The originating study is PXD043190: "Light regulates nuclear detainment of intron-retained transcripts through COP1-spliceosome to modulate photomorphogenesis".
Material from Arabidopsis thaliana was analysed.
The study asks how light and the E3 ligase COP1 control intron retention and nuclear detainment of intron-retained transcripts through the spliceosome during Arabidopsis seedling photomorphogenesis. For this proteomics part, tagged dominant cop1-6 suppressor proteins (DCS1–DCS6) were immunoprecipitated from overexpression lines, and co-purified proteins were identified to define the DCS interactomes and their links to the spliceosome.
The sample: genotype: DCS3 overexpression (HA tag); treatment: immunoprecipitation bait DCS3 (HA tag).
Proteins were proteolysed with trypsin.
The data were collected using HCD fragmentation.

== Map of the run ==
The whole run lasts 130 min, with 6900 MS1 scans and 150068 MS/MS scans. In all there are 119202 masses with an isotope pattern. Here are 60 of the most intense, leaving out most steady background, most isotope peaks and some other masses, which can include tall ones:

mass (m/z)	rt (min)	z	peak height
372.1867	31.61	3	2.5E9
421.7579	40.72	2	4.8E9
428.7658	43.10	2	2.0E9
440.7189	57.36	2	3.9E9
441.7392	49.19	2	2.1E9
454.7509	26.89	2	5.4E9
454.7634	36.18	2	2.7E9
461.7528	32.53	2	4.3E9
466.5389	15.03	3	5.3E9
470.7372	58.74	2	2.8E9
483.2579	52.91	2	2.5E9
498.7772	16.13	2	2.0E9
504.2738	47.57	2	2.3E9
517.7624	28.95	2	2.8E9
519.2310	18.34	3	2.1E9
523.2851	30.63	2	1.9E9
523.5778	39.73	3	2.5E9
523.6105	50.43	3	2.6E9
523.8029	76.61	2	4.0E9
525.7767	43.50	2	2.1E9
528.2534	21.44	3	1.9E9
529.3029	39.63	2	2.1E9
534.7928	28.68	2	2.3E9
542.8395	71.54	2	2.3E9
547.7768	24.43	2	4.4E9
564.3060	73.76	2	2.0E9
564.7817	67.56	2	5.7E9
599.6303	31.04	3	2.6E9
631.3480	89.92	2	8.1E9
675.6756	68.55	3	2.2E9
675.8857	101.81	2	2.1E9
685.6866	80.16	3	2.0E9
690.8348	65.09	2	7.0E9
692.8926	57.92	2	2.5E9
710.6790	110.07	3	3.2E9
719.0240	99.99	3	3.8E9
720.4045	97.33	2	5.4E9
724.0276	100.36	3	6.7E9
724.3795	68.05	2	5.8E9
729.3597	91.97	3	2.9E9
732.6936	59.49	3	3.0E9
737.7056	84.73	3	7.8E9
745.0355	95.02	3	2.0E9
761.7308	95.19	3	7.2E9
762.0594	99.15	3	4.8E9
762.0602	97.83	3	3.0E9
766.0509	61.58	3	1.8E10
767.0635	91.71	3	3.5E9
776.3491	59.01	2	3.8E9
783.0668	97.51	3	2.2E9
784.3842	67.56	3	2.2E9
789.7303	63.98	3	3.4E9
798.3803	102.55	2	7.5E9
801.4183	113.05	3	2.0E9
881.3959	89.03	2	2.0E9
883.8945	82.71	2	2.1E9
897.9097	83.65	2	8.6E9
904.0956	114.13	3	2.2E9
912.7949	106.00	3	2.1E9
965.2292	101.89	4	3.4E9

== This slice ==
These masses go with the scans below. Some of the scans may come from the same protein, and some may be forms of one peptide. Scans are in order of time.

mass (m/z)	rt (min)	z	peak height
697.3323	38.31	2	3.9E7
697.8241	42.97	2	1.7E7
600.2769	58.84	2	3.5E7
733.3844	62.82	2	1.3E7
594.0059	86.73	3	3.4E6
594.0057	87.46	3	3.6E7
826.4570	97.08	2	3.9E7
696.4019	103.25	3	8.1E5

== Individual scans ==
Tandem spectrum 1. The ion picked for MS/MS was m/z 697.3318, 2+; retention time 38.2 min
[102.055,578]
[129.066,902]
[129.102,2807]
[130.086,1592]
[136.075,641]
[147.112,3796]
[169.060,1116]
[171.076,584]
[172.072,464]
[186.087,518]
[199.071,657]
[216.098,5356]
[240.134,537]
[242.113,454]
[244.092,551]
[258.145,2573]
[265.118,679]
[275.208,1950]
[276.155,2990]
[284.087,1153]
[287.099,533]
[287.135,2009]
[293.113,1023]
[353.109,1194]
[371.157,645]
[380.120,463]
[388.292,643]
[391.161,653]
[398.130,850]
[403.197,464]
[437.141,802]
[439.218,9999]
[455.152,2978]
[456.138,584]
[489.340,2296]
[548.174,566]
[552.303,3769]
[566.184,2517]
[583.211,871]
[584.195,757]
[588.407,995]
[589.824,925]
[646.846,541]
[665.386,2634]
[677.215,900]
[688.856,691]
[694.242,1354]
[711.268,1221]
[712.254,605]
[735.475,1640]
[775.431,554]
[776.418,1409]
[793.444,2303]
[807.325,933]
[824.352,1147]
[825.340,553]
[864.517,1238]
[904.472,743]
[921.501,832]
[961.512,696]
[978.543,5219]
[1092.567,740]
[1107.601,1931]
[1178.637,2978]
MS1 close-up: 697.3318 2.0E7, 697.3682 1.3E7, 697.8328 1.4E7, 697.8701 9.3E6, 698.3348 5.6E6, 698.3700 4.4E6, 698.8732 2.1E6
Peak assignments: y1 +K = 147.112, y2 +E = 276.155, y3 +Y = 439.218, y4 +I = 552.303, y5 +L = 665.386, y6 +Q = 793.444, y7 +Q = 921.501, y9 +NG = 1092.567, y1-H2O = 129.102, y1-NH3 = 130.086, y2-H2O = 258.145, y6-H2O = 775.431, y6-NH3 = 776.418, y7-NH3 = 904.472, b2-H2O = 169.060, b3-H2O = 284.087, b4-H2O = 398.130, b5-H2O = 455.152, b5-NH3 = 456.138, b6-H2O = 583.211, b6-NH3 = 584.195, b7-H2O = 711.268, b7-NH3 = 712.254, b8-H2O = 824.352, b8-NH3 = 825.340, a1 = 102.055, NG internal = 172.072, GQ internal = 186.087, YE-CO internal = 265.118, GDN internal = 287.099, YE internal = 293.113, imm. Y = 136.075
Top hit: EGDNGQQLIYEK [99%]
Another precursor seems to contribute: TNAENEFVTIKK, charge 2, m/z 697.37; its peaks: b2 = 216.098, y2 = 275.208, b3 = 287.135, y3 = 388.292, y4 = 489.340, y5 = 588.407, y6 = 735.475, y7 = 864.517, y9 = 1107.601, y10 = 1178.637

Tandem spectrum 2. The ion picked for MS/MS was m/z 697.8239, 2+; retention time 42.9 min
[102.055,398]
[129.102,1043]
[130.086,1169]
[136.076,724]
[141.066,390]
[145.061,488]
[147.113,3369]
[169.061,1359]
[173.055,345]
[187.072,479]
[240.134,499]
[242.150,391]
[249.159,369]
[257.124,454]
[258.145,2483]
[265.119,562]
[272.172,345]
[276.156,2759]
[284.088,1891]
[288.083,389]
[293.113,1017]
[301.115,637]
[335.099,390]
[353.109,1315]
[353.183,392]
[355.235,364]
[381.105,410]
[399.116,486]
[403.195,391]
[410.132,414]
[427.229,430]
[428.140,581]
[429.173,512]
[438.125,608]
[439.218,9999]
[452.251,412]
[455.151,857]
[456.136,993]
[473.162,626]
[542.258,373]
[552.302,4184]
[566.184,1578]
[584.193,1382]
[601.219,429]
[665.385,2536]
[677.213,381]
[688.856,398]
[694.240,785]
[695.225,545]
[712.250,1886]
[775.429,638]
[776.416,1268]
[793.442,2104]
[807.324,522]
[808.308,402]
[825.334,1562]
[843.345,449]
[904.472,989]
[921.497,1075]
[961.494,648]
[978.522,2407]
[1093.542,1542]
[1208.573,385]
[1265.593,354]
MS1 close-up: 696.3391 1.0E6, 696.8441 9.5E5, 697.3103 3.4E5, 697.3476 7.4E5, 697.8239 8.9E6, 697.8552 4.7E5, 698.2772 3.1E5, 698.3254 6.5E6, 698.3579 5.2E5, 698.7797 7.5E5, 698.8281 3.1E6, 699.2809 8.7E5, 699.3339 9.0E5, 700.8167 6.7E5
Against scan 1, the neutral mass is about 0.98 Da heavier. The peaks in common include that scan's y1, y2, y3, y4, y5, y6 and y7. Moved by the same mass: that scan's y9 to 1093.542.
Peak assignments: y1 +K = 147.113, y2 +E = 276.156, y3 +Y = 439.218, y4 +I = 552.302, y5 +L = 665.385, y6 +Q = 793.442, y7 +Q = 921.497, y8 +G = 978.522, y9 +N[Deamidated] = 1093.542, y10 +D = 1208.573, y11 +G = 1265.593, b2 +EG = 187.072, b8 = 843.345, y1-H2O = 129.102, y1-NH3 = 130.086, y2-H2O = 258.145, y6-H2O = 775.429, y6-NH3 = 776.416, y7-NH3 = 904.472, y7-H2O 2+ = 452.251, y8-NH3 = 961.494, b2-H2O = 169.061, b3-H2O = 284.088, b4-H2O = 399.116, b5-H2O = 456.136, b6-H2O = 584.193, b7-H2O = 712.250, b8-H2O = 825.334, a1 = 102.055, GD-CO internal = 145.061, GD internal = 173.055, QL internal = 242.150, QQ internal = 257.124, YE-CO internal = 265.119, GDN[Deamidated] internal = 288.083, YE internal = 293.113, N[Deamidated]GQ internal = 301.115, QLI internal = 355.235, GQQL internal = 427.229, N[Deamidated]GQQ internal = 429.173, imm. Y = 136.076
Top hit: EGDN[Deamidated]GQQLIYEK [99%]

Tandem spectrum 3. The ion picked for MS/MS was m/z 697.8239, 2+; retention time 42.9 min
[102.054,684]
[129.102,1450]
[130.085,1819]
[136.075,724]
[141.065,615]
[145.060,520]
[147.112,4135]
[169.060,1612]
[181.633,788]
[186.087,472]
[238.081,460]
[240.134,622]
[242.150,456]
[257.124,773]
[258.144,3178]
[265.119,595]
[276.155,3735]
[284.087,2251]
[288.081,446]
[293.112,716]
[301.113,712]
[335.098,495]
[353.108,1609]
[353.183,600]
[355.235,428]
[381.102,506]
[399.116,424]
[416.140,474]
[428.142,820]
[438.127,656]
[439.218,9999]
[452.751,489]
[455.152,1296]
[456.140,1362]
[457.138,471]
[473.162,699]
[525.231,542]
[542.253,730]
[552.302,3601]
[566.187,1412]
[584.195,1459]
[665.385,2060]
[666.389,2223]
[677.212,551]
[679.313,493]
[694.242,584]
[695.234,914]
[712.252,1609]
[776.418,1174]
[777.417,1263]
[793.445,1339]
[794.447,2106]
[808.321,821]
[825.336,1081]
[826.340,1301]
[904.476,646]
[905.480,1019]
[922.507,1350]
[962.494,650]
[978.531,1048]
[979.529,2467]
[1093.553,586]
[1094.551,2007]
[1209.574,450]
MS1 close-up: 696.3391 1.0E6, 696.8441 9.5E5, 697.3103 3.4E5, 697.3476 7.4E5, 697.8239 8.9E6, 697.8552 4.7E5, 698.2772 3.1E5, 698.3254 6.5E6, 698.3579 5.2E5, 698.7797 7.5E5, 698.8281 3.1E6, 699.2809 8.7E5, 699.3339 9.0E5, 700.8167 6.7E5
The same precursor as scan 2 and at about the same time. Shared peaks include that scan's y1, y2, y3, y4, y5, y6, y8 and y9.
Peak assignments: y1 +K = 147.112, y2 +E = 276.155, y3 +Y = 439.218, y4 +I = 552.302, y5 +L = 665.385, y6 +Q = 793.445, y8 +GQ = 978.531, y9 +N[Deamidated] = 1093.553, y1-H2O = 129.102, y1-NH3 = 130.085, y2-H2O = 258.144, y6-NH3 = 776.418, y7-NH3 = 904.476, b2-H2O = 169.060, b3-H2O = 284.087, b4-H2O = 399.116, b5-H2O = 456.140, b6-H2O = 584.195, b7-H2O = 712.252, b8-H2O = 825.336, a1 = 102.054, GQ internal = 186.087, QL internal = 242.150, QQ internal = 257.124, YE-CO internal = 265.119, GDN[Deamidated] internal = 288.081, YE internal = 293.112, N[Deamidated]GQ internal = 301.113, QLI internal = 355.235, DN[Deamidated]GQ internal = 416.140, imm. Y = 136.075
Top hit: EGDN[Deamidated]GQQLIYEK [90%]; EGDNGQ[Deamidated]QLIYEK [5%]

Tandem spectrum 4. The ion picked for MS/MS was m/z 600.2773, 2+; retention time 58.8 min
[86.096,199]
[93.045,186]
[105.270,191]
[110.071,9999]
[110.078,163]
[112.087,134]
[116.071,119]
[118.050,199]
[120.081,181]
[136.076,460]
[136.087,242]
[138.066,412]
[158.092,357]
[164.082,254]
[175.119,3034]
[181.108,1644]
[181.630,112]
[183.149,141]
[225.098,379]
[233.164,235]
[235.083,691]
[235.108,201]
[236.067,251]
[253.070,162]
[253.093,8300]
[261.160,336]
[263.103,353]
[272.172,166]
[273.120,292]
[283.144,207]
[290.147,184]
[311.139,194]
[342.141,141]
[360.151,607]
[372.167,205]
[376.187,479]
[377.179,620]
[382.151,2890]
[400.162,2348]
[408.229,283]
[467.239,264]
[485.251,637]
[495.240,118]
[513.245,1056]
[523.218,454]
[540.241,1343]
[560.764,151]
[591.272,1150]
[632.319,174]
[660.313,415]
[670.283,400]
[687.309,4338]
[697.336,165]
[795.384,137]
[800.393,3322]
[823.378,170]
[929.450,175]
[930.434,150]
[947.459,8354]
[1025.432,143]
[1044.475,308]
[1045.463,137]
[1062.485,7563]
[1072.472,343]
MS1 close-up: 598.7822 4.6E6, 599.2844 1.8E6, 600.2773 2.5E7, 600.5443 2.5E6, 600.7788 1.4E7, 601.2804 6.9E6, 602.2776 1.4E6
Peak assignments: y1 +R = 175.119, y2 +D = 290.147, y3 +S = 377.179, y4 +Y = 540.241, y5 +F = 687.309, y6 +I = 800.393, y7 +F = 947.459, y8 +D = 1062.485, b2 +HD = 253.093, b3 +F = 400.162, b4 +I = 513.245, b5 +F = 660.313, b6 +Y = 823.378, b8 +SD = 1025.432, y1-NH3 = 158.092, y2-NH3 = 273.120, y3-NH3 = 360.151, y4-NH3 = 523.218, y5-NH3 = 670.283, y7-H2O = 929.450, y7-NH3 = 930.434, y8-H2O = 1044.475, y8-NH3 = 1045.463, b2-H2O = 235.083, b3-H2O = 382.151, b4-H2O = 495.240, a2 = 225.098, a3 = 372.167, a4 = 485.251, a5 = 632.319, a6 = 795.384, prec-H2O 2+ = 591.272, FI-CO internal = 233.164, DF-CO internal = 235.108, FI internal = 261.160, DF internal = 263.103, FY-CO internal = 283.144, FY internal = 311.139, DFI internal = 376.187, FIF internal = 408.229, imm. L/I = 86.096, imm. H = 110.071, imm. R-NH3 = 112.087, imm. F = 120.081, imm. Y = 136.076
Top hit: HDFIFYSDR [99%]

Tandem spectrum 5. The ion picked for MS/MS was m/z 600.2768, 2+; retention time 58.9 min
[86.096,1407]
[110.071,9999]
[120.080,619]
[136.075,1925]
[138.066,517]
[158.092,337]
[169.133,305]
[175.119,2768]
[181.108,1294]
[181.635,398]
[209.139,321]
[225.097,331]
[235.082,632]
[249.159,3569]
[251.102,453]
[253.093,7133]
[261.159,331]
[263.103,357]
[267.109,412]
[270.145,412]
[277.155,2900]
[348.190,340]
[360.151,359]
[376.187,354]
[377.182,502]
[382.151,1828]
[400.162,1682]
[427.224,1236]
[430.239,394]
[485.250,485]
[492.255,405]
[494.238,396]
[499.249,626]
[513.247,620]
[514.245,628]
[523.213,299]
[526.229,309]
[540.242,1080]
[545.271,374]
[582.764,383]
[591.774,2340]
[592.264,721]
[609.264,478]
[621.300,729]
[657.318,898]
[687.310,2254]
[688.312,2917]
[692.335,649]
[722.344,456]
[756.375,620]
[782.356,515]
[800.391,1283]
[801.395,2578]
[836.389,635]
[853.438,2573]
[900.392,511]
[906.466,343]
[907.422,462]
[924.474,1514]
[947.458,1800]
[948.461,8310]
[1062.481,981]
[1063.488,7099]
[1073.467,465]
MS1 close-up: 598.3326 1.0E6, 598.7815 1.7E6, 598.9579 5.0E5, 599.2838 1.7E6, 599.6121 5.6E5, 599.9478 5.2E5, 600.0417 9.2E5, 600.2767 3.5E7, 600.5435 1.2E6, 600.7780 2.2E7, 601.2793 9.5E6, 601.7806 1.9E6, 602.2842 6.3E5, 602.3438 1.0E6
Same precursor as scan 4 and at about the same time. The peaks in common include scan 4's b4, y1, y3, y4, y5, y6, y7 and y8.
Peak assignments: y1 +R = 175.119, y3 +SD = 377.182, y4 +Y = 540.242, y5 +F = 687.310, y6 +I = 800.391, y7 +F = 947.458, y8 +D = 1062.481, b2 +HD = 253.093, b3 +F = 400.162, b4 +I = 513.247, y1-NH3 = 158.092, y3-NH3 = 360.151, y4-NH3 = 523.213, b2-H2O = 235.082, b3-H2O = 382.151, a2 = 225.097, a4 = 485.250, prec-NH3 2+ = 591.774, YS internal = 251.102, FI internal = 261.159, DF internal = 263.103, DFI internal = 376.187, imm. L/I = 86.096, imm. H = 110.071, imm. F = 120.080, imm. Y = 136.075
Top hit: HDFIFYSDR [99%]

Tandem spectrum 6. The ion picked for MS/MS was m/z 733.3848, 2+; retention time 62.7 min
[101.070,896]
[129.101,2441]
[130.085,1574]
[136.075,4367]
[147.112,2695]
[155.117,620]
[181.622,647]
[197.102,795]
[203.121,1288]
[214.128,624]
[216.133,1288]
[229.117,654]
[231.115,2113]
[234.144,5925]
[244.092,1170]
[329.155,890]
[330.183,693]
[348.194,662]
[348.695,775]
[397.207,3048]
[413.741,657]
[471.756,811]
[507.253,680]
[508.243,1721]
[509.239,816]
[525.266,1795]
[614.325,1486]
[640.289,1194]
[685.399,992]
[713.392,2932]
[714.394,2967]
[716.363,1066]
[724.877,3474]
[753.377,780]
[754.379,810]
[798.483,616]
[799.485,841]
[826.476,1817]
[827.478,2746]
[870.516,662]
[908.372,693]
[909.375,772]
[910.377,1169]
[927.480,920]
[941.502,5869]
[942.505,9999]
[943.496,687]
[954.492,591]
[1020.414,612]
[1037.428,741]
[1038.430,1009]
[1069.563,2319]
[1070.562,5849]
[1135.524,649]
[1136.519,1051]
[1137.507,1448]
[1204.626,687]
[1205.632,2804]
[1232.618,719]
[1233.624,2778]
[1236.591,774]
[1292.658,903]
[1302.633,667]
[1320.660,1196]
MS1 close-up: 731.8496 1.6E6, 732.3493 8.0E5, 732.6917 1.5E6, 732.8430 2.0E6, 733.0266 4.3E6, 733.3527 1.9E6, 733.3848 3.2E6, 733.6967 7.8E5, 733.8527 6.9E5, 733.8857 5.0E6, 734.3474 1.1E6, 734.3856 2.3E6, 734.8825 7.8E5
Peak assignments: y1 +K = 147.112, y2 +S = 234.144, y3 +Y = 397.207, y4 +Q = 525.266, y5 +D = 640.289, y6 +L = 753.377, b2 +GR = 214.128, b3 +D = 329.155, b6 +IAT = 614.325, b7 +V = 713.392, b8 +L = 826.476, b8 2+ = 413.741, b9 +D = 941.502, b10 +Q = 1069.563, b11 +Y = 1232.618, y1-H2O = 129.101, y1-NH3 = 130.085, y2-H2O = 216.133, y4-H2O = 507.253, y4-NH3 = 508.243, b2-NH3 = 197.102, b7-H2O 2+ = 348.194, b12-NH3 = 1302.633, a7 = 685.399, a8 = 798.483, a11 = 1204.626, prec-NH3 2+ = 724.877, DI internal = 229.117, DQ internal = 244.092, imm. Q = 101.070, imm. Y = 136.075
Top hit: GRDIATVLDQYSK [99%]

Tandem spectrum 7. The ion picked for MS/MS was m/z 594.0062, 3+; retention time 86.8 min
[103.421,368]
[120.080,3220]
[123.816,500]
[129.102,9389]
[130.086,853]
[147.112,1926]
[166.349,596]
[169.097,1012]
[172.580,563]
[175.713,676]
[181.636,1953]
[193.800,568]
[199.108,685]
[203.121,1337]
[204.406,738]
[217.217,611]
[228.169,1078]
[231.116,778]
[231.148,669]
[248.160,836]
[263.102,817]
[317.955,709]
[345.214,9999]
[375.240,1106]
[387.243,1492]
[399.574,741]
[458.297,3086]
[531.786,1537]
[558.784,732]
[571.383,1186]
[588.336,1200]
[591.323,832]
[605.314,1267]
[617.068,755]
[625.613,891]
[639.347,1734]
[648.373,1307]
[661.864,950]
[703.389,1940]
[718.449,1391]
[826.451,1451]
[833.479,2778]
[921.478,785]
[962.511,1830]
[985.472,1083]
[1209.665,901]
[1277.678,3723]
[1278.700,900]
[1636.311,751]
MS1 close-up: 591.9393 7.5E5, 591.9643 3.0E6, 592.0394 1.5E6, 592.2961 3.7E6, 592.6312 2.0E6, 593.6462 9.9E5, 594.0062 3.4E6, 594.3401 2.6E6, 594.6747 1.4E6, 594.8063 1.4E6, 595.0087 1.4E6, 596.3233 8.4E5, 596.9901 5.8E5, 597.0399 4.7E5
Peak assignments: y1 +K = 147.112, y2 +T = 248.160, y3 +P = 345.214, y4 +L = 458.297, y5 +I = 571.383, y6 +F = 718.449, y7 +D = 833.479, y8 +E = 962.511, y11 +PAF = 1277.678, y11 2+ = 639.347, y12 2+ +K = 703.389, y14 2+ +FV = 826.451, b3 +KFV = 375.240, b9 2+ = 531.786, b10 2+ +F = 605.314, b11 2+ +I = 661.864, y1-H2O = 129.102, y1-NH3 = 130.086, prec-NH3 3+ = 588.336, PA internal = 169.097, PT internal = 199.108, VK internal = 228.169, DF internal = 263.102, imm. F = 120.080
Top hit: KFVKPAFEDFILPTK [99%]

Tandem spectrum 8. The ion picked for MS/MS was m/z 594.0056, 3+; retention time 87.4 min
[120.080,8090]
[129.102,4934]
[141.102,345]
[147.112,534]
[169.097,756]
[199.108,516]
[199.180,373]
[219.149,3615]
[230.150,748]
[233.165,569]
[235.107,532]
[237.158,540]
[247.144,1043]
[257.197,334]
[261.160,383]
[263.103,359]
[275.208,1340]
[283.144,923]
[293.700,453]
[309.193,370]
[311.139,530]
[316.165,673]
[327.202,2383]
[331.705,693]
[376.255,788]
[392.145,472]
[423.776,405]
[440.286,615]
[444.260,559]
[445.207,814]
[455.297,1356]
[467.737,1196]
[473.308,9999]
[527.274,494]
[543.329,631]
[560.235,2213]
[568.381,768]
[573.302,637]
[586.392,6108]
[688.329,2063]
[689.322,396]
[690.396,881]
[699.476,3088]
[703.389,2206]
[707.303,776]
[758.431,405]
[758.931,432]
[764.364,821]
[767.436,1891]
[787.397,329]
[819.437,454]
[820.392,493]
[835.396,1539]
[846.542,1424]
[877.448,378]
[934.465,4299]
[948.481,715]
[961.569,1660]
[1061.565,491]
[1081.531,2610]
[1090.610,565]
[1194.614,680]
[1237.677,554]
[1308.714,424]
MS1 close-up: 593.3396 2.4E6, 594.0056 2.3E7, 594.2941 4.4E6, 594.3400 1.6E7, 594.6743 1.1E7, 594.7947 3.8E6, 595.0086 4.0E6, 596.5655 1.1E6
Peak assignments: y1 +K = 147.112, y2 +K = 275.208, y3 +T = 376.255, y4 +P = 473.308, y4 2+ = 237.158, y5 +L = 586.392, y5 2+ = 293.700, y6 +I = 699.476, y7 +F = 846.542, y7 2+ = 423.776, y8 +D = 961.569, y9 +E = 1090.610, y10 +F = 1237.677, y11 +A = 1308.714, y12 2+ +P = 703.389, y13 2+ +K = 767.436, b2 +FV = 247.144, b5 +KPA = 543.329, b6 +F = 690.396, b7 +E = 819.437, b8 +D = 934.465, b8 2+ = 467.737, b9 +F = 1081.531, b10 +I = 1194.614, y1-H2O = 129.102, y2-H2O = 257.197, y4-H2O = 455.297, y5-H2O = 568.381, y13-H2O 2+ = 758.431, a2 = 219.149, PA-CO internal = 141.102, PA internal = 169.097, PT internal = 199.108, TK internal = 230.150, FI-CO internal = 233.165, DF-CO internal = 235.107, FI internal = 261.160, DF internal = 263.103, PTK-H2O internal = 309.193, PAF internal = 316.165, PTK internal = 327.202, FED internal = 392.145, LPTK internal = 440.286, KPAF internal = 444.260, PAFE internal = 445.207, PAFED internal = 560.235, PAFEDF internal = 707.303, imm. F = 120.080, y13-H2O 2+ isotope = 758.931
Top hit: FVKPAFEDFILPTKK [99%]

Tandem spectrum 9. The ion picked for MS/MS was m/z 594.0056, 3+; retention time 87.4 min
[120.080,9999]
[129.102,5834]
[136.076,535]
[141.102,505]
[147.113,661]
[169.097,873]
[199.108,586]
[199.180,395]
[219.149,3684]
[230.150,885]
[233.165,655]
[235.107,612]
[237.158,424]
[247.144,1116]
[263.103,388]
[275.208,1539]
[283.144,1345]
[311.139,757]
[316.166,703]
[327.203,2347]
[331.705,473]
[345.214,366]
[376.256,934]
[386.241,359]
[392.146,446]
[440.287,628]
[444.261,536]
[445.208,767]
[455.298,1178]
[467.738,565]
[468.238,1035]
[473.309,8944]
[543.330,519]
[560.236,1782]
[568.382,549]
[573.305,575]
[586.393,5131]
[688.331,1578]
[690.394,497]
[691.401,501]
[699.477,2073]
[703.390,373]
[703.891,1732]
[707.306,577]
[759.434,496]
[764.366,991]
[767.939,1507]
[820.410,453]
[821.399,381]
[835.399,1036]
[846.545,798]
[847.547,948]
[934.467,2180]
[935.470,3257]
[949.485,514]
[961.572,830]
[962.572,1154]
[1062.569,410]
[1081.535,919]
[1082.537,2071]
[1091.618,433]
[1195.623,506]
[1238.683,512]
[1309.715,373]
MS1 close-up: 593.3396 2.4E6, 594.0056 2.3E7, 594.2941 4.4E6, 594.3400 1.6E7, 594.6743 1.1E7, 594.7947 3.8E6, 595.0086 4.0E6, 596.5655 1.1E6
The same precursor as scan 8 and at about the same time. The peaks in common include that scan's y3, y4, y4 2+, y5, y6, y7, y8 and y12 2+.
Peak assignments: y1 +K = 147.113, y2 +K = 275.208, y3 +T = 376.256, y4 +P = 473.309, y4 2+ = 237.158, y5 +L = 586.393, y6 +I = 699.477, y7 +F = 846.545, y8 +D = 961.572, y12 2+ = 703.390, b2 +FV = 247.144, b5 +KPA = 543.330, b6 +F = 690.394, b8 +ED = 934.467, b8 2+ = 467.738, b9 +F = 1081.535, y1-H2O = 129.102, y4-H2O = 455.298, y5-H2O = 568.382, a2 = 219.149, PA-CO internal = 141.102, PA internal = 169.097, PT internal = 199.108, TK internal = 230.150, DF-CO internal = 235.107, DF internal = 263.103, PAF internal = 316.166, PTK internal = 327.203, FED internal = 392.146, LPTK internal = 440.287, KPAF internal = 444.261, PAFE internal = 445.208, PAFED internal = 560.236, PAFEDF internal = 707.306, imm. F = 120.080
Top hit: FVKPAFEDFILPTKK [99%]

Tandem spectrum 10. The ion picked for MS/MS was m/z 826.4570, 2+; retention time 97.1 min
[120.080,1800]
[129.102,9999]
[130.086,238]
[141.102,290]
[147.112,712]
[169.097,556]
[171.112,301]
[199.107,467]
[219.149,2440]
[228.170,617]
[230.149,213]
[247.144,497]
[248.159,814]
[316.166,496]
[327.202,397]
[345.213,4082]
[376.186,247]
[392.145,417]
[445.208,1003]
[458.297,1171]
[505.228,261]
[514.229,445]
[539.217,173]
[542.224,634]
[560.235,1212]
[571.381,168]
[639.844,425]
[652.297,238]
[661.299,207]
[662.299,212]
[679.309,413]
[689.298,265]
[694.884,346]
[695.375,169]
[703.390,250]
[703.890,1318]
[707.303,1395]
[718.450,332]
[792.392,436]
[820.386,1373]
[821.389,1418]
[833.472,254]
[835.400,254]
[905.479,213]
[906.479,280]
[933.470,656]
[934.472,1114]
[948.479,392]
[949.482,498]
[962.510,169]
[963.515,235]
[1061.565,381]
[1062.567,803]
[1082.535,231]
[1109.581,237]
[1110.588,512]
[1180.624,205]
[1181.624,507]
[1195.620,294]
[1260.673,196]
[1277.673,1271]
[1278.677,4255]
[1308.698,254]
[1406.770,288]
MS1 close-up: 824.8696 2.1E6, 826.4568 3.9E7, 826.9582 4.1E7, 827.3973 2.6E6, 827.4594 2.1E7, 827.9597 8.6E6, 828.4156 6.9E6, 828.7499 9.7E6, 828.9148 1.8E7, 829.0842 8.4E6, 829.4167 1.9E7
Compared with scan 8, the neutral mass is about 128.10 Da lighter. Recurring here: that scan's b2, b8 and y1. Shifted by that mass: scan 8's y3 to 248.159 (y2 here), y4 to 345.213 (y3 here), y5 to 458.297 (y4 here), y6 to 571.381 (y5 here), y7 to 718.450 (y6 here).
Peak assignments: y1 +K = 147.112, y2 +T = 248.159, y3 +P = 345.213, y4 +L = 458.297, y5 +I = 571.381, y6 +F = 718.450, y7 +D = 833.472, y8 +E = 962.510, y9 +F = 1109.581, y10 +A = 1180.624, y11 +P = 1277.673, y12 2+ +K = 703.390, b2 +FV = 247.144, b8 = 934.472, y1-H2O = 129.102, y1-NH3 = 130.086, y2-H2O = 230.149, y3-H2O = 327.202, y12-NH3 2+ = 694.884, a2 = 219.149, PAF internal = 316.166, DFI internal = 376.186, FED internal = 392.145, PAFE internal = 445.208, EDFI internal = 505.228, PAFED internal = 560.235, PAFEDF internal = 707.303, imm. F = 120.080
Top hit: FVKPAFEDFILPTK [99%]

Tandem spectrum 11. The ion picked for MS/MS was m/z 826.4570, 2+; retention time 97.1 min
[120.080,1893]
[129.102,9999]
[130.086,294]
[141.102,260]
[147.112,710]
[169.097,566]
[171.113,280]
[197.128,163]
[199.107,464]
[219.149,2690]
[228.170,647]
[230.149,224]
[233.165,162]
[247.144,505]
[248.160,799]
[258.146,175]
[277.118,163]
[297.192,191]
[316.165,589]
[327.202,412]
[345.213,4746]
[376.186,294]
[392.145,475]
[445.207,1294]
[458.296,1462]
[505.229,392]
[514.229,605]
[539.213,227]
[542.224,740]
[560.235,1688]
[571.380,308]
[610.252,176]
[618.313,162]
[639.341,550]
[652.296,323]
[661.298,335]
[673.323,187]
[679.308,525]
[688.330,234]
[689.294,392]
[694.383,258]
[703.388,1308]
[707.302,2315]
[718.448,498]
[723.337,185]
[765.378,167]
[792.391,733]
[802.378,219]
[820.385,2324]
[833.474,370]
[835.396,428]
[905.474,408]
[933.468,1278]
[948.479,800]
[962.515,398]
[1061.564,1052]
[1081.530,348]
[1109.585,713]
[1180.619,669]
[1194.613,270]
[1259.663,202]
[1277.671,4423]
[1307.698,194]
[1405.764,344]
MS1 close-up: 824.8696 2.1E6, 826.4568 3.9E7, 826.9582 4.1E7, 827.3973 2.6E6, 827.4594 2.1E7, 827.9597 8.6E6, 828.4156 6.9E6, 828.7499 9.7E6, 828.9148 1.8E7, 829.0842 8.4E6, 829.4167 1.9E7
Same precursor as scan 10 and at about the same time. Recurring here: that scan's y5, y6, y7, y8, y9, y10, y11 and y12 2+.
Peak assignments: y1 +K = 147.112, y2 +T = 248.160, y3 +P = 345.213, y4 +L = 458.296, y5 +I = 571.380, y6 +F = 718.448, y7 +D = 833.474, y8 +E = 962.515, y9 +F = 1109.585, y10 +A = 1180.619, y11 +P = 1277.671, y11 2+ = 639.341, y12 +K = 1405.764, y12 2+ = 703.388, b2 +FV = 247.144, b9 = 1081.530, b10 +I = 1194.613, b11 +L = 1307.698, y1-H2O = 129.102, y1-NH3 = 130.086, y2-H2O = 230.149, y3-H2O = 327.202, y11-H2O = 1259.663, y12-H2O 2+ = 694.383, a2 = 219.149, PA-CO internal = 141.102, PA internal = 169.097, PT-CO internal = 171.113, PT internal = 199.107, VK internal = 228.170, FE internal = 277.118, KPA internal = 297.192, PAF internal = 316.165, DFI internal = 376.186, FED internal = 392.145, PAFE internal = 445.207, EDFI internal = 505.229, FEDF internal = 539.213, PAFED internal = 560.235, PAFEDF internal = 707.302, imm. F = 120.080
Top hit: FVKPAFEDFILPTK [99%]

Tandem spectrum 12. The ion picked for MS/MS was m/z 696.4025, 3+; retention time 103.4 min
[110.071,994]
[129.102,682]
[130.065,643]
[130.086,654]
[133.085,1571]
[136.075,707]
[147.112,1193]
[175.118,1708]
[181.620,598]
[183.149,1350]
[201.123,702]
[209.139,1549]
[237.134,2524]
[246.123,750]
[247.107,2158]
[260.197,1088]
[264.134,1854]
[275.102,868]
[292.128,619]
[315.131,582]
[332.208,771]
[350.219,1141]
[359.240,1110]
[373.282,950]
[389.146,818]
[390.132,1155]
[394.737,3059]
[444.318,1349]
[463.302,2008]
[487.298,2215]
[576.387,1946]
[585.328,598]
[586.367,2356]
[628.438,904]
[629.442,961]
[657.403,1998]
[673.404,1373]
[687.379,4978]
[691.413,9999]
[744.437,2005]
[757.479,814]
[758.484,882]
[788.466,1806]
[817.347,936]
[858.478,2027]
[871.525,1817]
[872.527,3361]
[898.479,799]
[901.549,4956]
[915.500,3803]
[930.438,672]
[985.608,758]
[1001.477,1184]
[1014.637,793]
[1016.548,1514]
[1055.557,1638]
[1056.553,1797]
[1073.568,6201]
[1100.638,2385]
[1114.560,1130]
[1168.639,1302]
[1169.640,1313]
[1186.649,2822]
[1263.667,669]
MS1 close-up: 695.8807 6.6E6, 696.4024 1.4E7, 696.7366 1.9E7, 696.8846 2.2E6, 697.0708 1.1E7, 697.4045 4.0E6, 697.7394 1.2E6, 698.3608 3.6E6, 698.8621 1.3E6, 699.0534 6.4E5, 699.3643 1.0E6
Peak assignments: y1 +R = 175.118, y3 +AI = 359.240, y4 +Q = 487.298, y5 +V = 586.367, y6 +A = 657.403, y7 +S = 744.437, y8 +N = 858.478, y9 +G = 915.500, y10 +T = 1016.548, y11 +G = 1073.568, y12 +L = 1186.649, b2 +HV = 237.134, b3 +L = 350.219, b4 +L = 463.302, b5 +L = 576.387, b6 +D = 691.413, b7 +P = 788.466, b7 2+ = 394.737, b8 +I = 901.549, b9 +L = 1014.637, y9-NH3 = 898.479, y11-H2O = 1055.557, y12-H2O = 1168.639, b3-H2O = 332.208, b6-H2O = 673.404, a2 = 209.139, imm. H = 110.071, y11-H2O isotope = 1056.553, y12-H2O isotope = 1169.640
Top hit: HVLLLDPILGTGNSAVQAIR [99%]

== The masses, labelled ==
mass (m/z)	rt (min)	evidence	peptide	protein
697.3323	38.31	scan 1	EGDNGQQLIYEK	UKL3
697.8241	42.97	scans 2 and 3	EGDN[Deamidated]GQQLIYEK	UKL3
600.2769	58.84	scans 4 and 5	HDFIFYSDR	UKL3
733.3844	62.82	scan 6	GRDIATVLDQYSK	UKL3
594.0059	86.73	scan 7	KFVKPAFEDFILPTK	UKL3
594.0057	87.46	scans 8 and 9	FVKPAFEDFILPTKK	UKL3
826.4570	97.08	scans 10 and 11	FVKPAFEDFILPTK	UKL3
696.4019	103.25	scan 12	HVLLLDPILGTGNSAVQAIR	UKL3

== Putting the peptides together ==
- Scans 1, 2, 3, 4, 5, 6, 7, 8, 9, 10, 11 and 12: 7 peptides of Uridine kinase-like protein 3 (UKL3, Q8VYB2). These scans cover residues 191-218, 281-289, 359-370 and 379-398 of its 466 residues.